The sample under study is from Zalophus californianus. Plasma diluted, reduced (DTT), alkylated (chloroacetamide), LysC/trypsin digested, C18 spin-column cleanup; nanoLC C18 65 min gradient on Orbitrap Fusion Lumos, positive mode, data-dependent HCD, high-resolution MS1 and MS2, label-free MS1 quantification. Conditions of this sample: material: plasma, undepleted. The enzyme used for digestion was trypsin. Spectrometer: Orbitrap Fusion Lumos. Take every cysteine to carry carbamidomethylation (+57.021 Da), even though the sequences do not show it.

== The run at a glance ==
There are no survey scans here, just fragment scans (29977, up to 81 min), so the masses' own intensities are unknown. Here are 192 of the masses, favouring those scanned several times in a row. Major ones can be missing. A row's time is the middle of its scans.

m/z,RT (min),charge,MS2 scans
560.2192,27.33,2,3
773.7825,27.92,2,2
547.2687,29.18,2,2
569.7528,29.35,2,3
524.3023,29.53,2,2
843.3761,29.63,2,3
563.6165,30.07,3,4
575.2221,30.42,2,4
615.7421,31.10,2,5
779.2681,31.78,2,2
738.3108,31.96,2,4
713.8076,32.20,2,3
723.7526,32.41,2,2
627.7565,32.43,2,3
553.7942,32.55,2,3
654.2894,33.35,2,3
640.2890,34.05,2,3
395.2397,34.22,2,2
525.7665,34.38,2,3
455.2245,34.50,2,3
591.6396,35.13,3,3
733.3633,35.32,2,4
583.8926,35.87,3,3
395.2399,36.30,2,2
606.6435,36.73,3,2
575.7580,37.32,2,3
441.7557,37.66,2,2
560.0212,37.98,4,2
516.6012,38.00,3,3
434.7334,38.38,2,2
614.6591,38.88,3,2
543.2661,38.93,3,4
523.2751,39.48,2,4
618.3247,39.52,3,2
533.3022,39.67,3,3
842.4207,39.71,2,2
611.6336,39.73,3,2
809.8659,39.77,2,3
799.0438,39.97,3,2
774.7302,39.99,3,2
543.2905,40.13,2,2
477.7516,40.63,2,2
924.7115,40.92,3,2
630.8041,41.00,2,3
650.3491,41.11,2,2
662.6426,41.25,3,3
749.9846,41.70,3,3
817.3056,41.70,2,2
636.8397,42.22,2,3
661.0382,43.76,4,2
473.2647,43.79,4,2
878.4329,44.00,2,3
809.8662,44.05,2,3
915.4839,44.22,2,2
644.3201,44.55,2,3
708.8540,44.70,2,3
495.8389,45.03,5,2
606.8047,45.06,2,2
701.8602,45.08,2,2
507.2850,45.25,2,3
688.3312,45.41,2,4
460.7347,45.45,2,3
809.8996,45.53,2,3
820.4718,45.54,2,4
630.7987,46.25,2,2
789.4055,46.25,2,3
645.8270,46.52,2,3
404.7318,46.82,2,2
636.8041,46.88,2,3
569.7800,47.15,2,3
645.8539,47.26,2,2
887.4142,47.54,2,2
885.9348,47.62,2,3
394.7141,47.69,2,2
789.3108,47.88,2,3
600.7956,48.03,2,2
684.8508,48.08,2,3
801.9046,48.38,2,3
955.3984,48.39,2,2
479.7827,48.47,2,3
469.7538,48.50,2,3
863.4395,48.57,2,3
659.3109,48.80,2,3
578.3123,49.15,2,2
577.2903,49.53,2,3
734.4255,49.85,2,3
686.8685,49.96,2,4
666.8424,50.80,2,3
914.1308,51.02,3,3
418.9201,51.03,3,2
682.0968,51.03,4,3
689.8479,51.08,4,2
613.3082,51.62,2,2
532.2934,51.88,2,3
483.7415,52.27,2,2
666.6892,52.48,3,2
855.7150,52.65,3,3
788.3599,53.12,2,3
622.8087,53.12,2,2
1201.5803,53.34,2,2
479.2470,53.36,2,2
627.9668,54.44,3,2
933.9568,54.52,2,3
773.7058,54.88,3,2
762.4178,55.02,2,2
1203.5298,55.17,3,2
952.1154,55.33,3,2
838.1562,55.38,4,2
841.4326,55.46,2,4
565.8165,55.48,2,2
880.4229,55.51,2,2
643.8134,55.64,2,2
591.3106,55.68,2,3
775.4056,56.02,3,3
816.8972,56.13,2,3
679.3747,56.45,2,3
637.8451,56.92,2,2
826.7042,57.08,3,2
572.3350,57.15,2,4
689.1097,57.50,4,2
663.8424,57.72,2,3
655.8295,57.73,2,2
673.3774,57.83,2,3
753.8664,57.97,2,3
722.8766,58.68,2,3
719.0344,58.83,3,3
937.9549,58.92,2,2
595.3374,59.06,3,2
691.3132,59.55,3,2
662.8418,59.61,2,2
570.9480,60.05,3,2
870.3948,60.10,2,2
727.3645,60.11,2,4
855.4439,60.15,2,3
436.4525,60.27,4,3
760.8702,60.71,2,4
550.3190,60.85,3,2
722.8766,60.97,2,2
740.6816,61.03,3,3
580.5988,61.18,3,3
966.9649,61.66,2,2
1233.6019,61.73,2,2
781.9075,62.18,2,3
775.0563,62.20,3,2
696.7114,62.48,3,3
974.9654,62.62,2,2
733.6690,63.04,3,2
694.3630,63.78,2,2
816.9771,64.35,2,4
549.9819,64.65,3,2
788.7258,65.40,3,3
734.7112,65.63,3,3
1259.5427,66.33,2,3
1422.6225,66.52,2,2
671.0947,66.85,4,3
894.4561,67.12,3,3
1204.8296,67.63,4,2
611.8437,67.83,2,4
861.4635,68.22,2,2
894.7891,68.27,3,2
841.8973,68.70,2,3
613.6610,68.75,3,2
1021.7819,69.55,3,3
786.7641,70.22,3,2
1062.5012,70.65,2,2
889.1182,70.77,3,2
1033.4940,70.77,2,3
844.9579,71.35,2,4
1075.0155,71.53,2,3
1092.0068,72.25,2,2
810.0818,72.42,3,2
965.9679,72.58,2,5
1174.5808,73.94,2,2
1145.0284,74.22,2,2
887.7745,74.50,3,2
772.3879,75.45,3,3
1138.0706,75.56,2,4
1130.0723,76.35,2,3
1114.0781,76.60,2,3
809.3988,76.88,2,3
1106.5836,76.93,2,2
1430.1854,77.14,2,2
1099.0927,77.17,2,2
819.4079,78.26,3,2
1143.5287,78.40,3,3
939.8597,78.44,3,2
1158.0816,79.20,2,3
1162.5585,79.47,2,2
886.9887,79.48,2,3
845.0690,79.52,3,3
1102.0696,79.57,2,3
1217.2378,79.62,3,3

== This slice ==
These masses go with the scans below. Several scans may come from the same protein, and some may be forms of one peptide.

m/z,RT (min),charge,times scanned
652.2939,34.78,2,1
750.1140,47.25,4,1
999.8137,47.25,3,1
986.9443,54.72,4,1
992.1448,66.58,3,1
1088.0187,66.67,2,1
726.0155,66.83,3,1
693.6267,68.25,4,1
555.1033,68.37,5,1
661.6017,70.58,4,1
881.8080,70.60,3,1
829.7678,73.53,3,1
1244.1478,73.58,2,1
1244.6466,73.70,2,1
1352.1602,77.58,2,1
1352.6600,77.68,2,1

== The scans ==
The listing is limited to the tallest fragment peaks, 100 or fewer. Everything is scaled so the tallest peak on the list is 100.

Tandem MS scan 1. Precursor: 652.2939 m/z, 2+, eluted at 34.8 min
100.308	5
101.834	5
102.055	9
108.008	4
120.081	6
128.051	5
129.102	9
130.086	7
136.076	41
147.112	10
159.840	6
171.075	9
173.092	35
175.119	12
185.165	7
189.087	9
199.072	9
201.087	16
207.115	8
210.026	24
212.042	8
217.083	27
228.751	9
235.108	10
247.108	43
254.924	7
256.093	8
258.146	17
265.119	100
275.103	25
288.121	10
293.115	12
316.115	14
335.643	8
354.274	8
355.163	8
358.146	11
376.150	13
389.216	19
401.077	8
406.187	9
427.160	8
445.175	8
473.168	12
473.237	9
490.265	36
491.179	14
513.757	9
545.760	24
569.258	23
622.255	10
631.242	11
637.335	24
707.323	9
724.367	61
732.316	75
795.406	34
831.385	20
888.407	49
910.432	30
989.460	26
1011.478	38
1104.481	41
Labelled peaks:
102.06  a1
120.08  immonium F
129.10  y1-18
130.09  y1-17
136.08  immonium Y
147.11  y1
189.09  TD-28 internal
199.07  TD-18 internal
207.12  SF-28 internal
217.08  TD internal
235.11  SF internal
258.15  y2-17
265.12  a2
275.10  b2-18
288.12  TDA internal
293.12  b2
376.15  b3-18
389.22  y3
473.24  y4-17
490.27  y4
491.18  b4-18
637.34  y5
724.37  y6
795.41  y7
910.43  y8
1011.48  y9
Peptide: EYTDASFTNQK, near certain, 99%
From: Ceruloplasmin (LOC113918504, A0A6J2CG19)

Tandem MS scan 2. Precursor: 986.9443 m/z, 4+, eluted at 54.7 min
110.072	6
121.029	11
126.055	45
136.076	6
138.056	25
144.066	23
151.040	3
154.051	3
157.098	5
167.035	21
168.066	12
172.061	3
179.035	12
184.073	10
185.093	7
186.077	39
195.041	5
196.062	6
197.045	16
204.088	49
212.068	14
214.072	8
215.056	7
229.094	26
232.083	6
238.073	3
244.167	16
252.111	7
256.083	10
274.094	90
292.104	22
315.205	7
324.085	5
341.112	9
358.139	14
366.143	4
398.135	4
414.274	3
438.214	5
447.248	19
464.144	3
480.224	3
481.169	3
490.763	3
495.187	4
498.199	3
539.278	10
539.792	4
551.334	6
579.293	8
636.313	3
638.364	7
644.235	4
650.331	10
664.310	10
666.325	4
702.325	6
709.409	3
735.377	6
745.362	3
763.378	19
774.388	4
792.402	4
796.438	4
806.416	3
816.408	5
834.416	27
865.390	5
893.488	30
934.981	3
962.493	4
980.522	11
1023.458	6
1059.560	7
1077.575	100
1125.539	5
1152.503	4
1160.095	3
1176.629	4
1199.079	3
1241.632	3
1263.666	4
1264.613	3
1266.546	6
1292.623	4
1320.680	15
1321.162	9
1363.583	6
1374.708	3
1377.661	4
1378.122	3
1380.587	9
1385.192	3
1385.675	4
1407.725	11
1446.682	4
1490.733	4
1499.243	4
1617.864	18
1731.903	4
Labelled peaks:
110.07  immonium H
136.08  immonium Y
138.06  oxonium HexNAc fragment
144.07  oxonium HexNAc fragment
157.10  PS-28 internal
168.07  oxonium HexNAc-2H2O
185.09  PS internal
186.08  oxonium HexNAc-H2O
204.09  oxonium HexNAc
212.07  b2-17
229.09  b2
244.17  y2
252.11  HN internal
274.09  oxonium NeuAc-H2O
292.10  oxonium NeuAc
315.21  y3
341.11  b3-17
358.14  b3
366.14  oxonium HexHexNAc
398.14  b4-17
414.27  y4
438.21  SVHN internal
447.25  y9^2
480.22  PSASH internal
490.76  y10^2
498.20  b5-18
551.33  y5
579.29  PSASHV internal
638.36  y6
709.41  y7
796.44  y8
893.49  y9
934.98  y19^2
980.52  y10
1059.56  y11-18
1077.58  y11
1160.10  y23^2
1176.63  y12
1241.63  y24^2
1263.67  y13
1266.55  b11
1320.68  y14
1377.66  b27^2
1380.59  b12
1385.19  y27^2
1407.73  y15
1499.24  Y0^2
1617.86  y17
1731.90  y18
Peptide: NNEGTYYTSVHNPLSGSVPSPSASHVAPK plus O-linked sugar of composition HexNAc1Hex1NeuAc2 (+947.323 Da), site not determined, very likely, 90%
From: Ceruloplasmin (LOC113918504, A0A6J2CG19)

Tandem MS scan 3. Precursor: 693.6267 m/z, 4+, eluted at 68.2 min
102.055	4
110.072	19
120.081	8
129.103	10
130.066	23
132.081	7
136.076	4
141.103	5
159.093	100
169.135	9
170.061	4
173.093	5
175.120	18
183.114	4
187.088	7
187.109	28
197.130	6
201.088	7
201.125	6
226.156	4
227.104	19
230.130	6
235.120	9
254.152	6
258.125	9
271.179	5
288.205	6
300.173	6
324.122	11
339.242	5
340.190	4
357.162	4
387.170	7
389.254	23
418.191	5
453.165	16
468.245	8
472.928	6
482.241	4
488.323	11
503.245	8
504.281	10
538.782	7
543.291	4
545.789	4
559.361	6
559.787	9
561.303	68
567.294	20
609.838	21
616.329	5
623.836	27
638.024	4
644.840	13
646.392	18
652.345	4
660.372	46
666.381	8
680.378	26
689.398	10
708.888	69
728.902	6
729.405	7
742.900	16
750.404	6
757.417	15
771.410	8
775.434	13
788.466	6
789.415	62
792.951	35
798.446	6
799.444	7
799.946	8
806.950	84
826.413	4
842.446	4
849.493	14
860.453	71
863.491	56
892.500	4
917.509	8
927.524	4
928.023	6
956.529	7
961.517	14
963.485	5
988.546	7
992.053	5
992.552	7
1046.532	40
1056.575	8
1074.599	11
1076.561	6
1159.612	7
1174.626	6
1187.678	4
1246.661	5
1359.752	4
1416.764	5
Labelled peaks:
102.06  immonium E
110.07  immonium H
159.09  immonium W
169.14  PV-28 internal
173.09  AE-28 internal
175.12  y1
197.13  PV internal
201.09  AE internal
227.10  PE internal
230.13  WA-28 internal
254.15  GPV internal
258.13  WA internal
271.18  y2-17
288.21  y2
300.17  IW internal
387.17  WAE internal
389.25  y3
472.93  b13^3
482.24  b8^2
504.28  y4
538.78  b9^2
543.29  y5-18
561.30  y5
567.29  b10^2
623.84  b11^2
638.02  b17^3
660.37  y6
680.38  b12^2
708.89  b13^2
757.42  b14^2
771.41  y7-18
789.42  y7
806.95  b15^2
826.41  b7
842.45  y8-18
860.45  y8
863.49  b16^2
956.53  b17^2
992.05  b18^2
992.55  b18^2 M+1
1046.53  y9
1056.58  b19^2
1076.56  b9
1159.61  y10
1246.66  b11
1359.75  b12
1416.76  b13
Peptide: KRGPEEEHLGLLGPVIWAEVGDTIR, near certain, 99%
From: Ceruloplasmin (LOC113918504, A0A6J2CG19)

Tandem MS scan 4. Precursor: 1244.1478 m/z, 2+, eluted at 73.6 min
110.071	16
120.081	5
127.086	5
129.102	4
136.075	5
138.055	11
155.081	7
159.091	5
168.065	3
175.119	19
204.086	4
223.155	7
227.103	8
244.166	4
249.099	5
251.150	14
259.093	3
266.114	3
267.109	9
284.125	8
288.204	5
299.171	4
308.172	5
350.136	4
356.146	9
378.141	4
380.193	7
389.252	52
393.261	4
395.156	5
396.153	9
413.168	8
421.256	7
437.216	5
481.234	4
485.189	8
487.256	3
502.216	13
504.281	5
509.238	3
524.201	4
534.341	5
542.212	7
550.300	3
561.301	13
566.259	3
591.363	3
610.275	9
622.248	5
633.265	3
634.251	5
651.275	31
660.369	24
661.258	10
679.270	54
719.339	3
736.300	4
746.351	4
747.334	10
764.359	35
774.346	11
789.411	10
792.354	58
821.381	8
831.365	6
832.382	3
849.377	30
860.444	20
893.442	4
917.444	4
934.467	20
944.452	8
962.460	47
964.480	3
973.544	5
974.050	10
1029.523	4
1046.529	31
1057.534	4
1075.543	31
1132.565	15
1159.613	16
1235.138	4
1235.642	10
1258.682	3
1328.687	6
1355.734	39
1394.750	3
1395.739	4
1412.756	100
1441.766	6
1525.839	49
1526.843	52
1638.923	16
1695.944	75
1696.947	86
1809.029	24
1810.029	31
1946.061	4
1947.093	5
Relative to scan 3, this peptide measures about 284.20 Da lighter. Shared peaks include that scan's y3, y4, y5, y6, y7, y8, y9 and y10. Shifted by that mass: scan 3's b7 to 542.21 (b5 here), b9 to 792.35 (b7 here), b11 to 962.46 (b9 here), b12 to 1075.54 (b10 here), b13 to 1132.57 (b11 here).
Labelled peaks:
110.07  immonium H
127.09  a2
155.08  b2
159.09  immonium W
175.12  y1
223.16  HL-28 internal
227.10  PE internal
249.10  EH-18 internal
251.15  HL internal
259.09  EE internal
266.11  b3-18
267.11  EH internal
284.13  b3
288.20  y2
308.17  HLG internal
356.15  PEE internal
378.14  EEH-18 internal
380.19  EHL internal
389.25  y3
395.16  b4-18
396.15  EEH internal
413.17  b4
421.26  HLGL internal
437.22  EHLG internal
485.19  PEEE internal
487.26  y4-17
504.28  y4
509.24  EEHL internal
524.20  b5-18
542.21  b5
561.30  y5
622.25  PEEEH internal
651.28  a6
660.37  y6
661.26  b6-18
679.27  b6
764.36  a7
774.35  b7-18
789.41  y7
792.35  b7
821.38  a8
831.37  b8-18
849.38  b8
860.44  y8
934.47  a9
944.45  b9-18
962.46  b9
973.54  y18^2
974.05  y18^2 M+1
1046.53  y9
1057.53  b10-18
1075.54  b10
1132.57  b11
1159.61  y10
1235.14  precursor-18^2
1235.64  precursor-17^2
1258.68  y11
1328.69  b13
1355.73  y12
1394.75  y13-18
1395.74  y13-17
1412.76  y13
1441.77  b14
1525.84  y14
1526.84  y14 M+1
1638.92  y15
1695.94  y16
1696.95  y16 M+1
1809.03  y17
1810.03  y17 M+1
Peptide: GPEEEHLGLLGPVIWAEVGDTIR, near certain, 99%
From: Ceruloplasmin (LOC113918504, A0A6J2CG19)

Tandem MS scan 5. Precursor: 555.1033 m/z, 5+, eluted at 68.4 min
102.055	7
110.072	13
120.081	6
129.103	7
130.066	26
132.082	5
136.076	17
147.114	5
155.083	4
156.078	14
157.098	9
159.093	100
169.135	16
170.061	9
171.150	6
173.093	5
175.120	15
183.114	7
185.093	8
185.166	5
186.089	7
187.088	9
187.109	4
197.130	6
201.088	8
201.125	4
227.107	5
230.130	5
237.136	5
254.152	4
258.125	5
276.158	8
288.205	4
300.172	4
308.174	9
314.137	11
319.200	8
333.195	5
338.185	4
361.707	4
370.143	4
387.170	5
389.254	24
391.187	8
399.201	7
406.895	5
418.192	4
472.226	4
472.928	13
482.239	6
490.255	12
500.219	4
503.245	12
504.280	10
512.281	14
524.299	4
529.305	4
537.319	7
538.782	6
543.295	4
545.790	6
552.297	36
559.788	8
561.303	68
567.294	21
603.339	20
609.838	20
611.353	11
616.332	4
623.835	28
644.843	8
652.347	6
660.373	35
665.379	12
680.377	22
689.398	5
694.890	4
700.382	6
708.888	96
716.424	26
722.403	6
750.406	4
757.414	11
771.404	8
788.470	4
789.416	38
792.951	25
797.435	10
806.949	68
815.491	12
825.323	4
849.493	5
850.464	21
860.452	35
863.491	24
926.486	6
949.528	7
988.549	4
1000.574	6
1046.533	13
Same neutral mass as scan 3, at another charge and at about the same time. The peaks in common include scan 3's y2, y3, y4, y5, y6, y7, y8 and y9.
Labelled peaks:
102.06  immonium E
110.07  immonium H
129.10  VG-28 internal
155.08  GP internal
157.10  VG internal
159.09  immonium W
169.14  PV-28 internal
173.09  AE-28 internal
175.12  y1
197.13  PV internal
201.09  AE internal
230.13  WA-28 internal
254.15  GPV internal
258.13  WA internal
288.21  y2
300.17  IW internal
387.17  WAE internal
389.25  y3
472.93  b13^3
482.24  b8^2
504.28  y4
538.78  b9^2
543.30  y5-18
561.30  y5
567.29  b10^2
623.84  b11^2
660.37  y6
680.38  b12^2
700.38  b13-17^2
708.89  b13^2
757.41  b14^2
771.40  y7-18
789.42  y7
806.95  b15^2
860.45  y8
863.49  b16^2
1046.53  y9
Peptide: KRGPEEEHLGLLGPVIWAEVGDTIR, near certain, 99%
From: Ceruloplasmin (LOC113918504, A0A6J2CG19)
Likely co-fragmented peptide: HGLPFLGQVILVDEK (3+, m/z 555.65): y1 147.11, y2 276.16, b3 308.17, y3 391.19, y4 490.26, b5 552.30, y5 603.34, b6 665.38, y6 716.42, b7 722.40, y7 815.49, b8 850.46, b9 949.53, y9 1000.57

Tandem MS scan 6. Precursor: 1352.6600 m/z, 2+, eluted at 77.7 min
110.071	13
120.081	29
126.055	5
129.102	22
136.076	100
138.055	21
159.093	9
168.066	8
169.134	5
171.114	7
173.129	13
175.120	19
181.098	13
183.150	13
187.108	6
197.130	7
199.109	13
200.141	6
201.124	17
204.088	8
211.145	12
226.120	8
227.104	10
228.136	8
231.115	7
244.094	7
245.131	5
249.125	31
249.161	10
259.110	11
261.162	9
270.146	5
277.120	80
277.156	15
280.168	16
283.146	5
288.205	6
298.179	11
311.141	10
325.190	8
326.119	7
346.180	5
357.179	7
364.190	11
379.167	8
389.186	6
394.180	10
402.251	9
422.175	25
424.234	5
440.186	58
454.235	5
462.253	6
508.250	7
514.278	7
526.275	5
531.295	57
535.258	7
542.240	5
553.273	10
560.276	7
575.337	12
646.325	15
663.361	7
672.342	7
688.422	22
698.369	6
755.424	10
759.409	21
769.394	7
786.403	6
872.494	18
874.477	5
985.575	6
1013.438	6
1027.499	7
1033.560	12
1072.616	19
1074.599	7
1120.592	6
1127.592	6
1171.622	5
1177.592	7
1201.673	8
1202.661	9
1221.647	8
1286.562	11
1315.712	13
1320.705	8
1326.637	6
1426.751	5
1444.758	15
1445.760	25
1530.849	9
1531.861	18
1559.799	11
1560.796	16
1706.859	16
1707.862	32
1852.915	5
Labelled peaks:
120.08  immonium F
136.08  immonium Y
175.12  y1
249.13  a2
259.11  b2-18
277.12  b2
280.17  PTV-18 internal
288.21  y2
298.18  PTV internal
346.18  FPT internal
357.18  ENI internal
402.25  y3
422.18  b3-18
440.19  b3
514.28  y4-17
531.30  y4
535.26  b4-18
553.27  b4
560.28  PTVFD internal
646.33  y5
759.41  y6
872.49  y7
985.58  y8
1072.62  y9
1201.67  y10
1315.71  y11
1426.75  y12-18
1444.76  y12
1445.76  y12 M+1
1559.80  y13
1560.80  y13 M+1
1706.86  y14
1707.86  y14 M+1
Peptide: EFYLFPTVFDENESLLLDENIR isolated at M+1, near certain, 99%
From: Ceruloplasmin (LOC113918504, A0A6J2CG19)

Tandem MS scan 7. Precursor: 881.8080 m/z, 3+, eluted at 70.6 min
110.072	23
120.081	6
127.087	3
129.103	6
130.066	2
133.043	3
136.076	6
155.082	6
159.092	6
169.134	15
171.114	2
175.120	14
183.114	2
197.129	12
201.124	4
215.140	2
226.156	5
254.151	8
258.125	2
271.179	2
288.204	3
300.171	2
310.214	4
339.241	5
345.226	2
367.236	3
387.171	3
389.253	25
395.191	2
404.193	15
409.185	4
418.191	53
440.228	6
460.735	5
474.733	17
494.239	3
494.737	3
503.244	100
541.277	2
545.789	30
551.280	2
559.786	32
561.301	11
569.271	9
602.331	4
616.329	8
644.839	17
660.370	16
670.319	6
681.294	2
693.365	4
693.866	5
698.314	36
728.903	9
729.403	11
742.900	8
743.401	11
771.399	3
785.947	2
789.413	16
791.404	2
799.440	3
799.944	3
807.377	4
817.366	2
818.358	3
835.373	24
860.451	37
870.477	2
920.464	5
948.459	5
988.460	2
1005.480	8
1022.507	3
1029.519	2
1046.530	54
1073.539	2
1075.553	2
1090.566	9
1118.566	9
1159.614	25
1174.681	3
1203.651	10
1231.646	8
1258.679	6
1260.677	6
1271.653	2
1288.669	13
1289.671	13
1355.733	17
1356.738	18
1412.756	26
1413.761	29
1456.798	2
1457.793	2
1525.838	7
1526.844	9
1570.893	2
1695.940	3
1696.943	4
Compared with scan 3, the neutral mass is about 128.08 Da lighter. Shared peaks include scan 3's y2, y3, y5, y6, y7, y8, y9 and y10. Moved by the same mass, divided by the ion's charge: scan 3's b9^2 to 474.73 (b8^2 here), b10^2 to 503.24 (b9^2 here), b11 to 1118.57 (b10 here), b11^2 to 559.79 (b10^2 here), b12^2 to 616.33 (b11^2 here).
Labelled peaks:
110.07  immonium H
127.09  GP-28 internal
155.08  GP internal
159.09  immonium W
169.13  PV-28 internal
171.11  LG internal
175.12  y1
197.13  PV internal
215.14  TI internal
254.15  GPV internal
258.13  WA internal
271.18  y2-17
288.20  y2
300.17  IW internal
310.21  PVI internal
367.24  LGPV internal
387.17  WAE internal
389.25  y3
409.19  b7-18^2
418.19  b7^2
440.23  b4
474.73  b8^2
494.24  b9-18^2
494.74  b9-18^2 M+1
503.24  b9^2
541.28  a5
559.79  b10^2
561.30  y5
569.27  b5
616.33  b11^2
644.84  b12^2
660.37  y6
670.32  a6
693.37  b13^2
693.87  b13^2 M+1
698.31  b6
742.90  b14^2
743.40  b14^2 M+1
771.40  y7-18
789.41  y7
799.44  b15^2
799.94  b15^2 M+1
807.38  a7
817.37  b7-18
835.37  b7
860.45  y8
920.46  a8
948.46  b8
988.46  b9-17
1005.48  b9
1046.53  y9
1090.57  a10
1118.57  b10
1159.61  y10
1203.65  a11
1231.65  b11
1258.68  y11
1260.68  a12
1271.65  b12-17
1288.67  b12
1289.67  b12 M+1
1355.73  y12
1356.74  y12 M+1
1412.76  y13
1413.76  y13 M+1
1525.84  y14
1526.84  y14 M+1
1695.94  y16
1696.94  y16 M+1
Peptide: RGPEEEHLGLLGPVIWAEVGDTIR, very likely, 90%
From: Ceruloplasmin (LOC113918504, A0A6J2CG19)

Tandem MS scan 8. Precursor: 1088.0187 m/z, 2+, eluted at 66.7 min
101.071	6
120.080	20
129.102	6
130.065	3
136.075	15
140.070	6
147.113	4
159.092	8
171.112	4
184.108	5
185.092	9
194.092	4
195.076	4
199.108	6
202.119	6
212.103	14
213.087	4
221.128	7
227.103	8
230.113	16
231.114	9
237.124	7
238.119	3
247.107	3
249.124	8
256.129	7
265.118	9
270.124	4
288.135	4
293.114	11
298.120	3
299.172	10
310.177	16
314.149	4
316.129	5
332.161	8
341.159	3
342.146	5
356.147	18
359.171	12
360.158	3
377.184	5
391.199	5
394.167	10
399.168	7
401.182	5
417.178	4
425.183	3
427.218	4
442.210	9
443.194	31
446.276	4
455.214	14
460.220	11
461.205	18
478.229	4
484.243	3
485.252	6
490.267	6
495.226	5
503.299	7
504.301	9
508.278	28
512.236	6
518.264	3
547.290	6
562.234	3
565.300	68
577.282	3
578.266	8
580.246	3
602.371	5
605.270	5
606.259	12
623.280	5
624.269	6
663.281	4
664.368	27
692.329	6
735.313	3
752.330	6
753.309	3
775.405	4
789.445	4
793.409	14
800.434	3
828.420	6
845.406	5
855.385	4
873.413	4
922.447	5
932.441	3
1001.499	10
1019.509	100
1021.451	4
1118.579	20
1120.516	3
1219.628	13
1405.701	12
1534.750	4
Labelled peaks:
101.07  a1
120.08  immonium F
129.10  y1-18
136.08  immonium Y
147.11  y1
159.09  immonium W
171.11  PT-28 internal
199.11  PT internal
202.12  a2
212.10  b2-18
213.09  b2-17
221.13  TF-28 internal
227.10  PE internal
230.11  b2
231.11  TF-18 internal
237.12  TY-28 internal
238.12  GPT-18 internal
247.11  TY-18 internal
249.12  TF internal
256.13  GPT internal
265.12  TY internal
270.12  WT-18 internal
288.14  WT internal
293.11  YE internal
298.12  EW-18 internal
310.18  y2
316.13  EW internal
356.15  PEE internal
359.17  b3-18
360.16  b3-17
377.18  b3
399.17  EWT-18 internal
417.18  EWT internal
427.22  TVPE internal
455.21  VPEE internal
460.22  b4-18
461.21  b4-17
478.23  b4
490.27  y4-18
508.28  y4
512.24  PEEVG internal
547.29  y5-18
565.30  y5
623.28  b5-18
624.27  b5-17
664.37  y6
752.33  b6-18
753.31  b6-17
775.41  y7-18
793.41  y7
922.45  y8
1001.50  y9-18
1019.51  y9
1118.58  y10
1219.63  y11
1405.70  y12
1534.75  y13
Peptide: QTFTYEWTVPEEVGPTYK, near certain, 99%
From: Ceruloplasmin (LOC113918504, A0A6J2CG19)

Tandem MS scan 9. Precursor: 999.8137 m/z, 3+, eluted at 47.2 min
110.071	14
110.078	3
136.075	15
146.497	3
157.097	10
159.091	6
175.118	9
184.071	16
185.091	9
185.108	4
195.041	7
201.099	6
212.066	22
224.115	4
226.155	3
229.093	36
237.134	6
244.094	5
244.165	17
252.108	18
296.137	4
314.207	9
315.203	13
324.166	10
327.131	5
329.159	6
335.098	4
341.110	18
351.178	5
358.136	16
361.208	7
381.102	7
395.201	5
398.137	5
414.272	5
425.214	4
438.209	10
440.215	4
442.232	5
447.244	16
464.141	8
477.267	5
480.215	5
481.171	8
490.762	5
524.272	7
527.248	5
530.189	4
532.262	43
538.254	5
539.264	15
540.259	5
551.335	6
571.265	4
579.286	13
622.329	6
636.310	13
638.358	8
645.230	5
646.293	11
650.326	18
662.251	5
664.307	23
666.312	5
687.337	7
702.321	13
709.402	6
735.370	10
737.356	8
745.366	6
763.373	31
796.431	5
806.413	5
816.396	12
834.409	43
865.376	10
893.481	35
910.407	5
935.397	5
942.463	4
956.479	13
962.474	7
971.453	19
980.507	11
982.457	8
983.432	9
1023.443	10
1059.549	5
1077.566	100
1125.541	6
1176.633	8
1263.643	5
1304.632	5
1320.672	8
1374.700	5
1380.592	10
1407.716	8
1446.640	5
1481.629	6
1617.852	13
Labelled peaks:
110.07  immonium H
136.08  immonium Y
201.10  a2
212.07  b2-17
226.16  y2-18
229.09  b2
244.17  y2
296.14  ASH internal
315.20  y3
324.17  SVH internal
341.11  b3-17
351.18  VHN internal
358.14  b3
395.20  ASHV internal
398.14  b4-17
414.27  y4
425.21  TSVH internal
438.21  SVHN internal
440.22  PSPSA internal
442.23  PLSGS internal
447.24  y9^2
490.76  y10^2
527.25  PSPSAS internal
551.34  y5
579.29  PSASHV internal
638.36  y6
662.25  b6-17
709.40  y7
796.43  y8
893.48  y9
980.51  y10
1059.55  y11-18
1077.57  y11
1176.63  y12
1320.67  y14
1380.59  b12
1407.72  y15
1617.85  y17
Peptide: NNEGTYYTSVHNPLSGSVPSPSASHVAPK, near certain, 99%
From: Ceruloplasmin (LOC113918504, A0A6J2CG19)

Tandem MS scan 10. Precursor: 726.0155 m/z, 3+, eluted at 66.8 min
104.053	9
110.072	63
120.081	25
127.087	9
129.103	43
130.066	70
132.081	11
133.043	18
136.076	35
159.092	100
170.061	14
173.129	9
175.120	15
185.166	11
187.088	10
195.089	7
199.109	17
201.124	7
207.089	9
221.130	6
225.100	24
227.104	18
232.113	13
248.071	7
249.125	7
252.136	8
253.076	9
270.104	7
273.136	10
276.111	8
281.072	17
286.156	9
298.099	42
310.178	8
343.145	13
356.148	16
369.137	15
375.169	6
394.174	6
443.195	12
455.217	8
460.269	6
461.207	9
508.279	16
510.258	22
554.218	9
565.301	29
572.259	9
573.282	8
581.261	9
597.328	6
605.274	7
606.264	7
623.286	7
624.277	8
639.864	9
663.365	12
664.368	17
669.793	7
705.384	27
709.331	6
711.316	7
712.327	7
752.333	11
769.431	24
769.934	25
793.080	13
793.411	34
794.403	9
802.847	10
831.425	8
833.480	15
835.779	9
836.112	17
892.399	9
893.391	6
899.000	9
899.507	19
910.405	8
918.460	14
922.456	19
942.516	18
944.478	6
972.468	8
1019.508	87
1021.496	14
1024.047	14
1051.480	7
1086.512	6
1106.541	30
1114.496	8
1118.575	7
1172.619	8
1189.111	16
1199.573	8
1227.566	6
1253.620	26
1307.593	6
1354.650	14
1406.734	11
Labelled peaks:
120.08  immonium F
129.10  y1-18
136.08  immonium Y
159.09  immonium W
310.18  y2
356.15  PEE internal
455.22  VPEE internal
461.21  b4-17
508.28  y4
510.26  y9^2
565.30  y5
623.29  b5-18
664.37  y6
752.33  b6-18
793.41  y7
922.46  y8
1019.51  y9
1118.58  y10
Peptide: QTFTYEWTVPEEVGPTYK isolated at M+1, very likely, 90%
From: Ceruloplasmin (LOC113918504, A0A6J2CG19)

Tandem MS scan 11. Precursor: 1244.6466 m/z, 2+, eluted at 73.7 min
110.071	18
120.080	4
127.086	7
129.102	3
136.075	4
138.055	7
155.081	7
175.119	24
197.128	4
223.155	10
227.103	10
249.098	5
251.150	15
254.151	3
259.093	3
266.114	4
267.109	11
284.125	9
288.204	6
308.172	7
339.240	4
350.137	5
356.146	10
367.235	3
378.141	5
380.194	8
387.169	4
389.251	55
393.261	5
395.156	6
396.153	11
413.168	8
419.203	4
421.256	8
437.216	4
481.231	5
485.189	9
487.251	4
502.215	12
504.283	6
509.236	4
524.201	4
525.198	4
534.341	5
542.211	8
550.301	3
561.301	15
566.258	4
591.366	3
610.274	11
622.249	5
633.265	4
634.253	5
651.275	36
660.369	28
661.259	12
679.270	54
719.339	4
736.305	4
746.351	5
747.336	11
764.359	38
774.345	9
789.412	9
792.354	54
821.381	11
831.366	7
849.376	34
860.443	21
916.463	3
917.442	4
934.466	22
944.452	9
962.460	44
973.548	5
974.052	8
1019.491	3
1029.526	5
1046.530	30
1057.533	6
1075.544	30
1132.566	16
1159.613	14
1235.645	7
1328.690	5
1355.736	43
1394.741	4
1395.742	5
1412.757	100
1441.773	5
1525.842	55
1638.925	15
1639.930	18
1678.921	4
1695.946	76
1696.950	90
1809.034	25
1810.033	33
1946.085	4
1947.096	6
Labelled peaks:
110.07  immonium H
127.09  a2
155.08  b2
175.12  y1
197.13  PV internal
223.16  HL-28 internal
227.10  PE internal
249.10  EH-18 internal
251.15  HL internal
254.15  GPV internal
259.09  EE internal
266.11  b3-18
267.11  EH internal
284.13  b3
288.20  y2
308.17  HLG internal
356.15  PEE internal
367.24  LGPV internal
378.14  EEH-18 internal
380.19  EHL internal
387.17  WAE internal
389.25  y3
395.16  b4-18
396.15  EEH internal
413.17  b4
421.26  HLGL internal
437.22  EHLG internal
485.19  PEEE internal
487.25  y4-17
504.28  y4
509.24  EEHL internal
524.20  b5-18
525.20  EEEH internal
542.21  b5
561.30  y5
622.25  PEEEH internal
651.28  a6
660.37  y6
661.26  b6-18
679.27  b6
764.36  a7
774.35  b7-18
789.41  y7
792.35  b7
821.38  a8
831.37  b8-18
849.38  b8
860.44  y8
934.47  a9
944.45  b9-18
962.46  b9
973.55  y18^2
974.05  y18^2 M+1
1046.53  y9
1057.53  b10-18
1075.54  b10
1132.57  b11
1159.61  y10
1235.65  precursor-17^2
1328.69  b13
1355.74  y12
1394.74  y13-18
1395.74  y13-17
1412.76  y13
1441.77  b14
1525.84  y14
1638.93  y15
1639.93  y15 M+1
1678.92  y16-17
1695.95  y16
1696.95  y16 M+1
1809.03  y17
1810.03  y17 M+1
1946.09  y18
1947.10  y18 M+1
Peptide: GPEEEHLGLLGPVIWAEVGDTIR isolated at M+1, near certain, 99%
From: Ceruloplasmin (LOC113918504, A0A6J2CG19)

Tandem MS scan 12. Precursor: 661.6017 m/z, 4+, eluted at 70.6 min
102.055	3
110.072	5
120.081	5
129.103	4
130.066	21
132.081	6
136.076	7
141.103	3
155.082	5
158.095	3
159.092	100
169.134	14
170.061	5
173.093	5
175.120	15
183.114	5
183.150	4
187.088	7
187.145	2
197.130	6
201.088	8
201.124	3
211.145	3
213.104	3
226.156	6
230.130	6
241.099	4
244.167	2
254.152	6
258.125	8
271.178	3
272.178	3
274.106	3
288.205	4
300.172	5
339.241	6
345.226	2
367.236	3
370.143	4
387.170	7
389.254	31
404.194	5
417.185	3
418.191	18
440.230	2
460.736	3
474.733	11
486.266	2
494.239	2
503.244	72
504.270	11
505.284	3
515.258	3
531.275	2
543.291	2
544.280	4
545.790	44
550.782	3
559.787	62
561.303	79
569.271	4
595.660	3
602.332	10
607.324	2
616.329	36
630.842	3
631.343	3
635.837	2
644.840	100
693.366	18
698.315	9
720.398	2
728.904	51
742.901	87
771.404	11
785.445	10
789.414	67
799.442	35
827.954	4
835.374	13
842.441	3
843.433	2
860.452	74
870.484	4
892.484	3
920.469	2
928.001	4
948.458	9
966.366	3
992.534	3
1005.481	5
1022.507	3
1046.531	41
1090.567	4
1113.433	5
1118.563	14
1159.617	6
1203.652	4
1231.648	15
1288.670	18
Same neutral mass as scan 7, in a different charge state and at about the same time. The peaks in common include scan 7's y1, y2, y3, y5, y7, y8, y9 and y10.
Labelled peaks:
102.06  immonium E
110.07  immonium H
155.08  GP internal
158.10  y1-17
159.09  immonium W
169.13  PV-28 internal
173.09  AE-28 internal
175.12  y1
197.13  PV internal
201.09  AE internal
230.13  WA-28 internal
254.15  GPV internal
258.13  WA internal
271.18  y2-17
272.18  IW-28 internal
274.11  GDT internal
288.21  y2
300.17  IW internal
367.24  LGPV internal
387.17  WAE internal
389.25  y3
418.19  b7^2
440.23  b4
474.73  b8^2
486.27  y4-18
494.24  b9-18^2
503.24  b9^2
515.26  y9-17^2
543.29  y5-18
544.28  y5-17
550.78  b10-18^2
559.79  b10^2
561.30  y5
569.27  b5
607.32  b11-18^2
616.33  b11^2
635.84  b12-18^2
644.84  b12^2
693.37  b13^2
698.32  b6
742.90  b14^2
771.40  y7-18
789.41  y7
799.44  b15^2
835.37  b7
842.44  y8-18
843.43  y8-17
860.45  y8
892.48  b16^2
920.47  a8
928.00  b17^2
948.46  b8
1005.48  b9
1046.53  y9
1090.57  a10
1118.56  b10
1159.62  y10
1203.65  a11
1231.65  b11
1288.67  b12
Peptide: RGPEEEHLGLLGPVIWAEVGDTIR, near certain, 99%
From: Ceruloplasmin (LOC113918504, A0A6J2CG19)

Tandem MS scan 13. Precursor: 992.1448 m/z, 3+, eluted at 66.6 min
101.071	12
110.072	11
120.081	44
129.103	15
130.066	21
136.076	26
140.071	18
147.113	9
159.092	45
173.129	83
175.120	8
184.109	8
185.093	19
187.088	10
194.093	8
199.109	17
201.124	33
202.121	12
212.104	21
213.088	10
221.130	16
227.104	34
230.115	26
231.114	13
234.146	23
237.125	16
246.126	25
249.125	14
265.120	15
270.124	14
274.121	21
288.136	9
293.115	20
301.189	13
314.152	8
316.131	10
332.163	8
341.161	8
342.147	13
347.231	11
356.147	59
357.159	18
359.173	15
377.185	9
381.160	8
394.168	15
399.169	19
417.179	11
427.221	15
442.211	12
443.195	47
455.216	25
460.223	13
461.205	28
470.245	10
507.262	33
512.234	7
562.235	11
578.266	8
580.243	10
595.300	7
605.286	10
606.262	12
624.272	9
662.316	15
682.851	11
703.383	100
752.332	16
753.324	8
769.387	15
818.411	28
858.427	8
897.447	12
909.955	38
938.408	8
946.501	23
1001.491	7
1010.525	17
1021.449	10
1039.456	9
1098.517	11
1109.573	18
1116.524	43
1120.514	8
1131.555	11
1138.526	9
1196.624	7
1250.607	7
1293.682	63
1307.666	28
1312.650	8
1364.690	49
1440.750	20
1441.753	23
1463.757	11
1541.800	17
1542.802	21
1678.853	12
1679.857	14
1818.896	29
Compared with scan 8, the neutral mass is about 799.39 Da heavier. The peaks in common include scan 8's b2, b3 and y1. Moved by the same mass: that scan's y2 to 1109.57 (y9 here), y4 to 1307.67 (y11 here), y5 to 1364.69 (y12 here), y6 to 1463.76 (y13 here), y9 to 1818.90 (y16 here).
Labelled peaks:
101.07  a1
120.08  immonium F
129.10  y1-18
136.08  immonium Y
147.11  y1
159.09  immonium W
202.12  a2
212.10  b2-18
213.09  b2-17
230.12  b2
234.15  y2
347.23  y3
356.15  PEE internal
357.16  PVC internal
359.17  b3-18
377.19  b3
399.17  EWT-18 internal
417.18  EWT internal
427.22  TVPE internal
455.22  VPEE internal
460.22  b4-18
461.21  b4-17
470.25  PVCL internal
507.26  y4
512.23  PEEVG internal
580.24  TYEW internal
624.27  b5-17
682.85  y12^2
703.38  y6
752.33  b6-18
818.41  y7
909.96  y16^2
938.41  b7-18
946.50  y8
1001.49  y18-17^2
1039.46  b8-18
1109.57  y9
1138.53  b9-18
1307.67  y11
1364.69  y12
1463.76  y13
1818.90  y16
Peptide: QTFTYEWTVPEEVGPTYKDPVCLSK, near certain, 99%
From: Ceruloplasmin (LOC113918504, A0A6J2CG19)

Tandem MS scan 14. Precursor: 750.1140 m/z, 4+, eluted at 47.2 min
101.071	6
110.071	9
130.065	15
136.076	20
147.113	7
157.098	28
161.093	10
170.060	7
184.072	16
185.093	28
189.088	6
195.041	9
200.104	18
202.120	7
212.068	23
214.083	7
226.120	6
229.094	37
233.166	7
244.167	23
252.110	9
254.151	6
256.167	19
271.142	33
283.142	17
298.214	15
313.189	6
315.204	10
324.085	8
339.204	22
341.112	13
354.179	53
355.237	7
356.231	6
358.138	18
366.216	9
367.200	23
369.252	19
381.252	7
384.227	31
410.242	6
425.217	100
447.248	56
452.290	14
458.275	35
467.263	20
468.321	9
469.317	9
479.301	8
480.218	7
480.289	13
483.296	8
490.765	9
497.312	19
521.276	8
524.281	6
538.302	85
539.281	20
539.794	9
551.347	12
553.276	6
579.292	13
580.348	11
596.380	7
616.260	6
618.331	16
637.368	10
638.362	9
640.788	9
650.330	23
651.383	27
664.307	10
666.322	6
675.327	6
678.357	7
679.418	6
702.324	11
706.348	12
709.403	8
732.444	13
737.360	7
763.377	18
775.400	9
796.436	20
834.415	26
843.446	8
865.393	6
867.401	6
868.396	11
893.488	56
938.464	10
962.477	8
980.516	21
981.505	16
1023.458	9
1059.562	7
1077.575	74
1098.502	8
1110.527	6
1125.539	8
Same neutral mass as scan 9, in a different charge state and at about the same time. Shared peaks include scan 9's y6, y7, y8, y9, y9^2, y10, y10^2 and y11.
Labelled peaks:
110.07  immonium H
136.08  immonium Y
147.11  y1
212.07  b2-17
229.09  b2
244.17  y2
315.20  y3
341.11  b3-17
358.14  b3
425.22  TSVH internal
447.25  y9^2
490.77  y10^2
579.29  PSASHV internal
638.36  y6
709.40  y7
796.44  y8
893.49  y9
980.52  y10
1059.56  y11-18
1077.58  y11
Peptide: NNEGTYYTSVHNPLSGSVPSPSASHVAPK, very likely, 90%
From: Ceruloplasmin (LOC113918504, A0A6J2CG19)

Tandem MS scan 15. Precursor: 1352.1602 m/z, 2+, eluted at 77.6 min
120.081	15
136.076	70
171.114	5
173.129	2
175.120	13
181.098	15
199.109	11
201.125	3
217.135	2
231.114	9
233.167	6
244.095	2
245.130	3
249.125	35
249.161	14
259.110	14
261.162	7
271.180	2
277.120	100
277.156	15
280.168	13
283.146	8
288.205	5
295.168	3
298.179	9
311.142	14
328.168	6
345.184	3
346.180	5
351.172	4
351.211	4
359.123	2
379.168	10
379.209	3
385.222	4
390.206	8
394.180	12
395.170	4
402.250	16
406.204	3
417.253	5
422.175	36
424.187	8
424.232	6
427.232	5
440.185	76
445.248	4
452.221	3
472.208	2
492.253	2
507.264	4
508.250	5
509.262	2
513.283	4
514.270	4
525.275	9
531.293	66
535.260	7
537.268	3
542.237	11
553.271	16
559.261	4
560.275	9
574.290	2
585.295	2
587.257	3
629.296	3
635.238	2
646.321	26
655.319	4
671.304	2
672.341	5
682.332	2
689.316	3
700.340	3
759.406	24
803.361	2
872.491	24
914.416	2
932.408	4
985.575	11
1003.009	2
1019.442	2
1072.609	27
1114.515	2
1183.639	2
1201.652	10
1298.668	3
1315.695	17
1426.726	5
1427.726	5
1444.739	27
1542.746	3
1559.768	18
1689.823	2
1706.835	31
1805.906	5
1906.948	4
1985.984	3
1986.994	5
Labelled peaks:
120.08  immonium F
136.08  immonium Y
171.11  PT-28 internal
173.13  TV-28 internal
175.12  y1
181.10  PT-18 internal
199.11  PT internal
201.13  TV internal
217.14  FP-28 internal
233.17  LF-28 internal
244.10  EN internal
245.13  FP internal
249.13  a2
249.16  YL-28 internal
259.11  b2-18
261.16  LF internal
271.18  y2-17
277.12  b2
277.16  YL internal
280.17  PTV-18 internal
283.15  FY-28 internal
288.21  y2
298.18  PTV internal
311.14  FY internal
328.17  FPT-18 internal
346.18  FPT internal
359.12  DEN internal
385.22  y3-17
402.25  y3
422.18  b3-18
440.19  b3
445.25  FPTV internal
472.21  LDEN internal
513.28  y4-18
514.27  y4-17
525.28  a4
531.29  y4
535.26  b4-18
553.27  b4
560.28  PTVFD internal
629.30  y5-17
646.32  y5
672.34  a5
682.33  b5-18
689.32  PTVFDE internal
700.34  b5
759.41  y6
872.49  y7
985.58  y8
1072.61  y9
1183.64  y10-18
1201.65  y10
1298.67  y11-17
1315.70  y11
1426.73  y12-18
1427.73  y12-17
1444.74  y12
1542.75  y13-17
1559.77  y13
1689.82  y14-17
1706.84  y14
1805.91  y15
1906.95  y16
1985.98  y17-18
1986.99  y17-17
Peptide: EFYLFPTVFDENESLLLDENIR, near certain, 99%
From: Ceruloplasmin (LOC113918504, A0A6J2CG19)

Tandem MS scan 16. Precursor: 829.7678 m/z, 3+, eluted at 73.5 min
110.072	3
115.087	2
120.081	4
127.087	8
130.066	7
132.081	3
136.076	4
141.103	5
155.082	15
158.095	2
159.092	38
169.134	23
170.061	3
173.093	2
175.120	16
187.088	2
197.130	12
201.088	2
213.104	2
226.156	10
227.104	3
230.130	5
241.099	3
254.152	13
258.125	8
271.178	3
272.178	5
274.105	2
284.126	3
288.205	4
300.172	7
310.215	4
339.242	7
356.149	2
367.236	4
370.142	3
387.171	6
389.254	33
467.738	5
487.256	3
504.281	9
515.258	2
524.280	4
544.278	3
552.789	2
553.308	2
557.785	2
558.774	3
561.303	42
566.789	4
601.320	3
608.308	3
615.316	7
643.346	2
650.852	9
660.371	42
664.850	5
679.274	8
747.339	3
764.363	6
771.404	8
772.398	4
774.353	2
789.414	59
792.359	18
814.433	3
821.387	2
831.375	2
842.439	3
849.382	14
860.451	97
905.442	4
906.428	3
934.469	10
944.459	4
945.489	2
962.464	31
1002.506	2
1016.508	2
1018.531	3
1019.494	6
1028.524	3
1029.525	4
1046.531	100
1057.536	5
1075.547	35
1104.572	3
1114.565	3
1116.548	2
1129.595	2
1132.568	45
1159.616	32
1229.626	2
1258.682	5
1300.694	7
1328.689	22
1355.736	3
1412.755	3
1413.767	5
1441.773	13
The same neutral mass as scan 4, at another charge and at about the same time. Shared peaks include that scan's y6, y7, y8, y9, y10, y11, y12 and y13.
Labelled peaks:
110.07  immonium H
127.09  a2
155.08  b2
158.10  y1-17
159.09  immonium W
169.13  PV-28 internal
173.09  AE-28 internal
175.12  y1
197.13  PV internal
201.09  AE internal
227.10  PE internal
230.13  WA-28 internal
254.15  GPV internal
258.13  WA internal
271.18  y2-17
272.18  IW-28 internal
274.11  GDT internal
284.13  b3
288.21  y2
300.17  IW internal
310.22  PVI internal
356.15  PEE internal
367.24  LGPV internal
387.17  WAE internal
389.25  y3
487.26  y4-17
504.28  y4
515.26  y9-17^2
544.28  y5-17
557.79  b11-18^2
561.30  y5
566.79  b11^2
615.32  b12^2
643.35  y6-17
660.37  y6
664.85  b13^2
679.27  b6
764.36  a7
771.40  y7-18
774.35  b7-18
789.41  y7
792.36  b7
814.43  b15^2
821.39  a8
831.38  b8-18
842.44  y8-18
849.38  b8
860.45  y8
934.47  a9
944.46  b9-18
962.46  b9
1028.52  y9-18
1046.53  y9
1057.54  b10-18
1075.55  b10
1104.57  a11
1114.57  b11-18
1132.57  b11
1159.62  y10
1229.63  b12
1258.68  y11
1300.69  a13
1328.69  b13
1355.74  y12
1412.76  y13
1413.77  y13 M+1
1441.77  b14
Peptide: GPEEEHLGLLGPVIWAEVGDTIR, near certain, 99%
From: Ceruloplasmin (LOC113918504, A0A6J2CG19)

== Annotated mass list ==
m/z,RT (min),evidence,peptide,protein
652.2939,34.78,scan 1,EYTDASFTNQK,Ceruloplasmin (A0A6J2CG19)
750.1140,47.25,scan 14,NNEGTYYTSVHNPLSGSVPSPSASHVAPK,Ceruloplasmin (A0A6J2CG19)
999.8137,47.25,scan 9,NNEGTYYTSVHNPLSGSVPSPSASHVAPK,Ceruloplasmin (A0A6J2CG19)
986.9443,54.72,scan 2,NNEGTYYTSVHNPLSGSVPSPSASHVAPK + O-linked sugar of composition HexNAc1Hex1NeuAc2 (+947.323 Da) (site open),Ceruloplasmin (A0A6J2CG19)
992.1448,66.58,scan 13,QTFTYEWTVPEEVGPTYKDPVCLSK,Ceruloplasmin (A0A6J2CG19)
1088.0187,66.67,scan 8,QTFTYEWTVPEEVGPTYK,Ceruloplasmin (A0A6J2CG19)
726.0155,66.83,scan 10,QTFTYEWTVPEEVGPTYK isolated at M+1,Ceruloplasmin (A0A6J2CG19)
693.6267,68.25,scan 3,KRGPEEEHLGLLGPVIWAEVGDTIR,Ceruloplasmin (A0A6J2CG19)
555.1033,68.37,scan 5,KRGPEEEHLGLLGPVIWAEVGDTIR,Ceruloplasmin (A0A6J2CG19)
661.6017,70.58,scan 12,RGPEEEHLGLLGPVIWAEVGDTIR,Ceruloplasmin (A0A6J2CG19)
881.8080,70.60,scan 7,RGPEEEHLGLLGPVIWAEVGDTIR,Ceruloplasmin (A0A6J2CG19)
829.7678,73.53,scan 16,GPEEEHLGLLGPVIWAEVGDTIR,Ceruloplasmin (A0A6J2CG19)
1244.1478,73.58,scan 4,GPEEEHLGLLGPVIWAEVGDTIR,Ceruloplasmin (A0A6J2CG19)
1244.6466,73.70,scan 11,GPEEEHLGLLGPVIWAEVGDTIR isolated at M+1,Ceruloplasmin (A0A6J2CG19)
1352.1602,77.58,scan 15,EFYLFPTVFDENESLLLDENIR,Ceruloplasmin (A0A6J2CG19)
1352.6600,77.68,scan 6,EFYLFPTVFDENESLLLDENIR isolated at M+1,Ceruloplasmin (A0A6J2CG19)

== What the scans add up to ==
- Scans 1, 2, 3, 4, 5, 6, 7, 8, 9, 10, 11, 12, 13, 14, 15 and 16: 8 peptides of Ceruloplasmin (LOC113918504, A0A6J2CG19). These scans cover residues 426-461, 484-537 and 577-598 of its 1065 residues.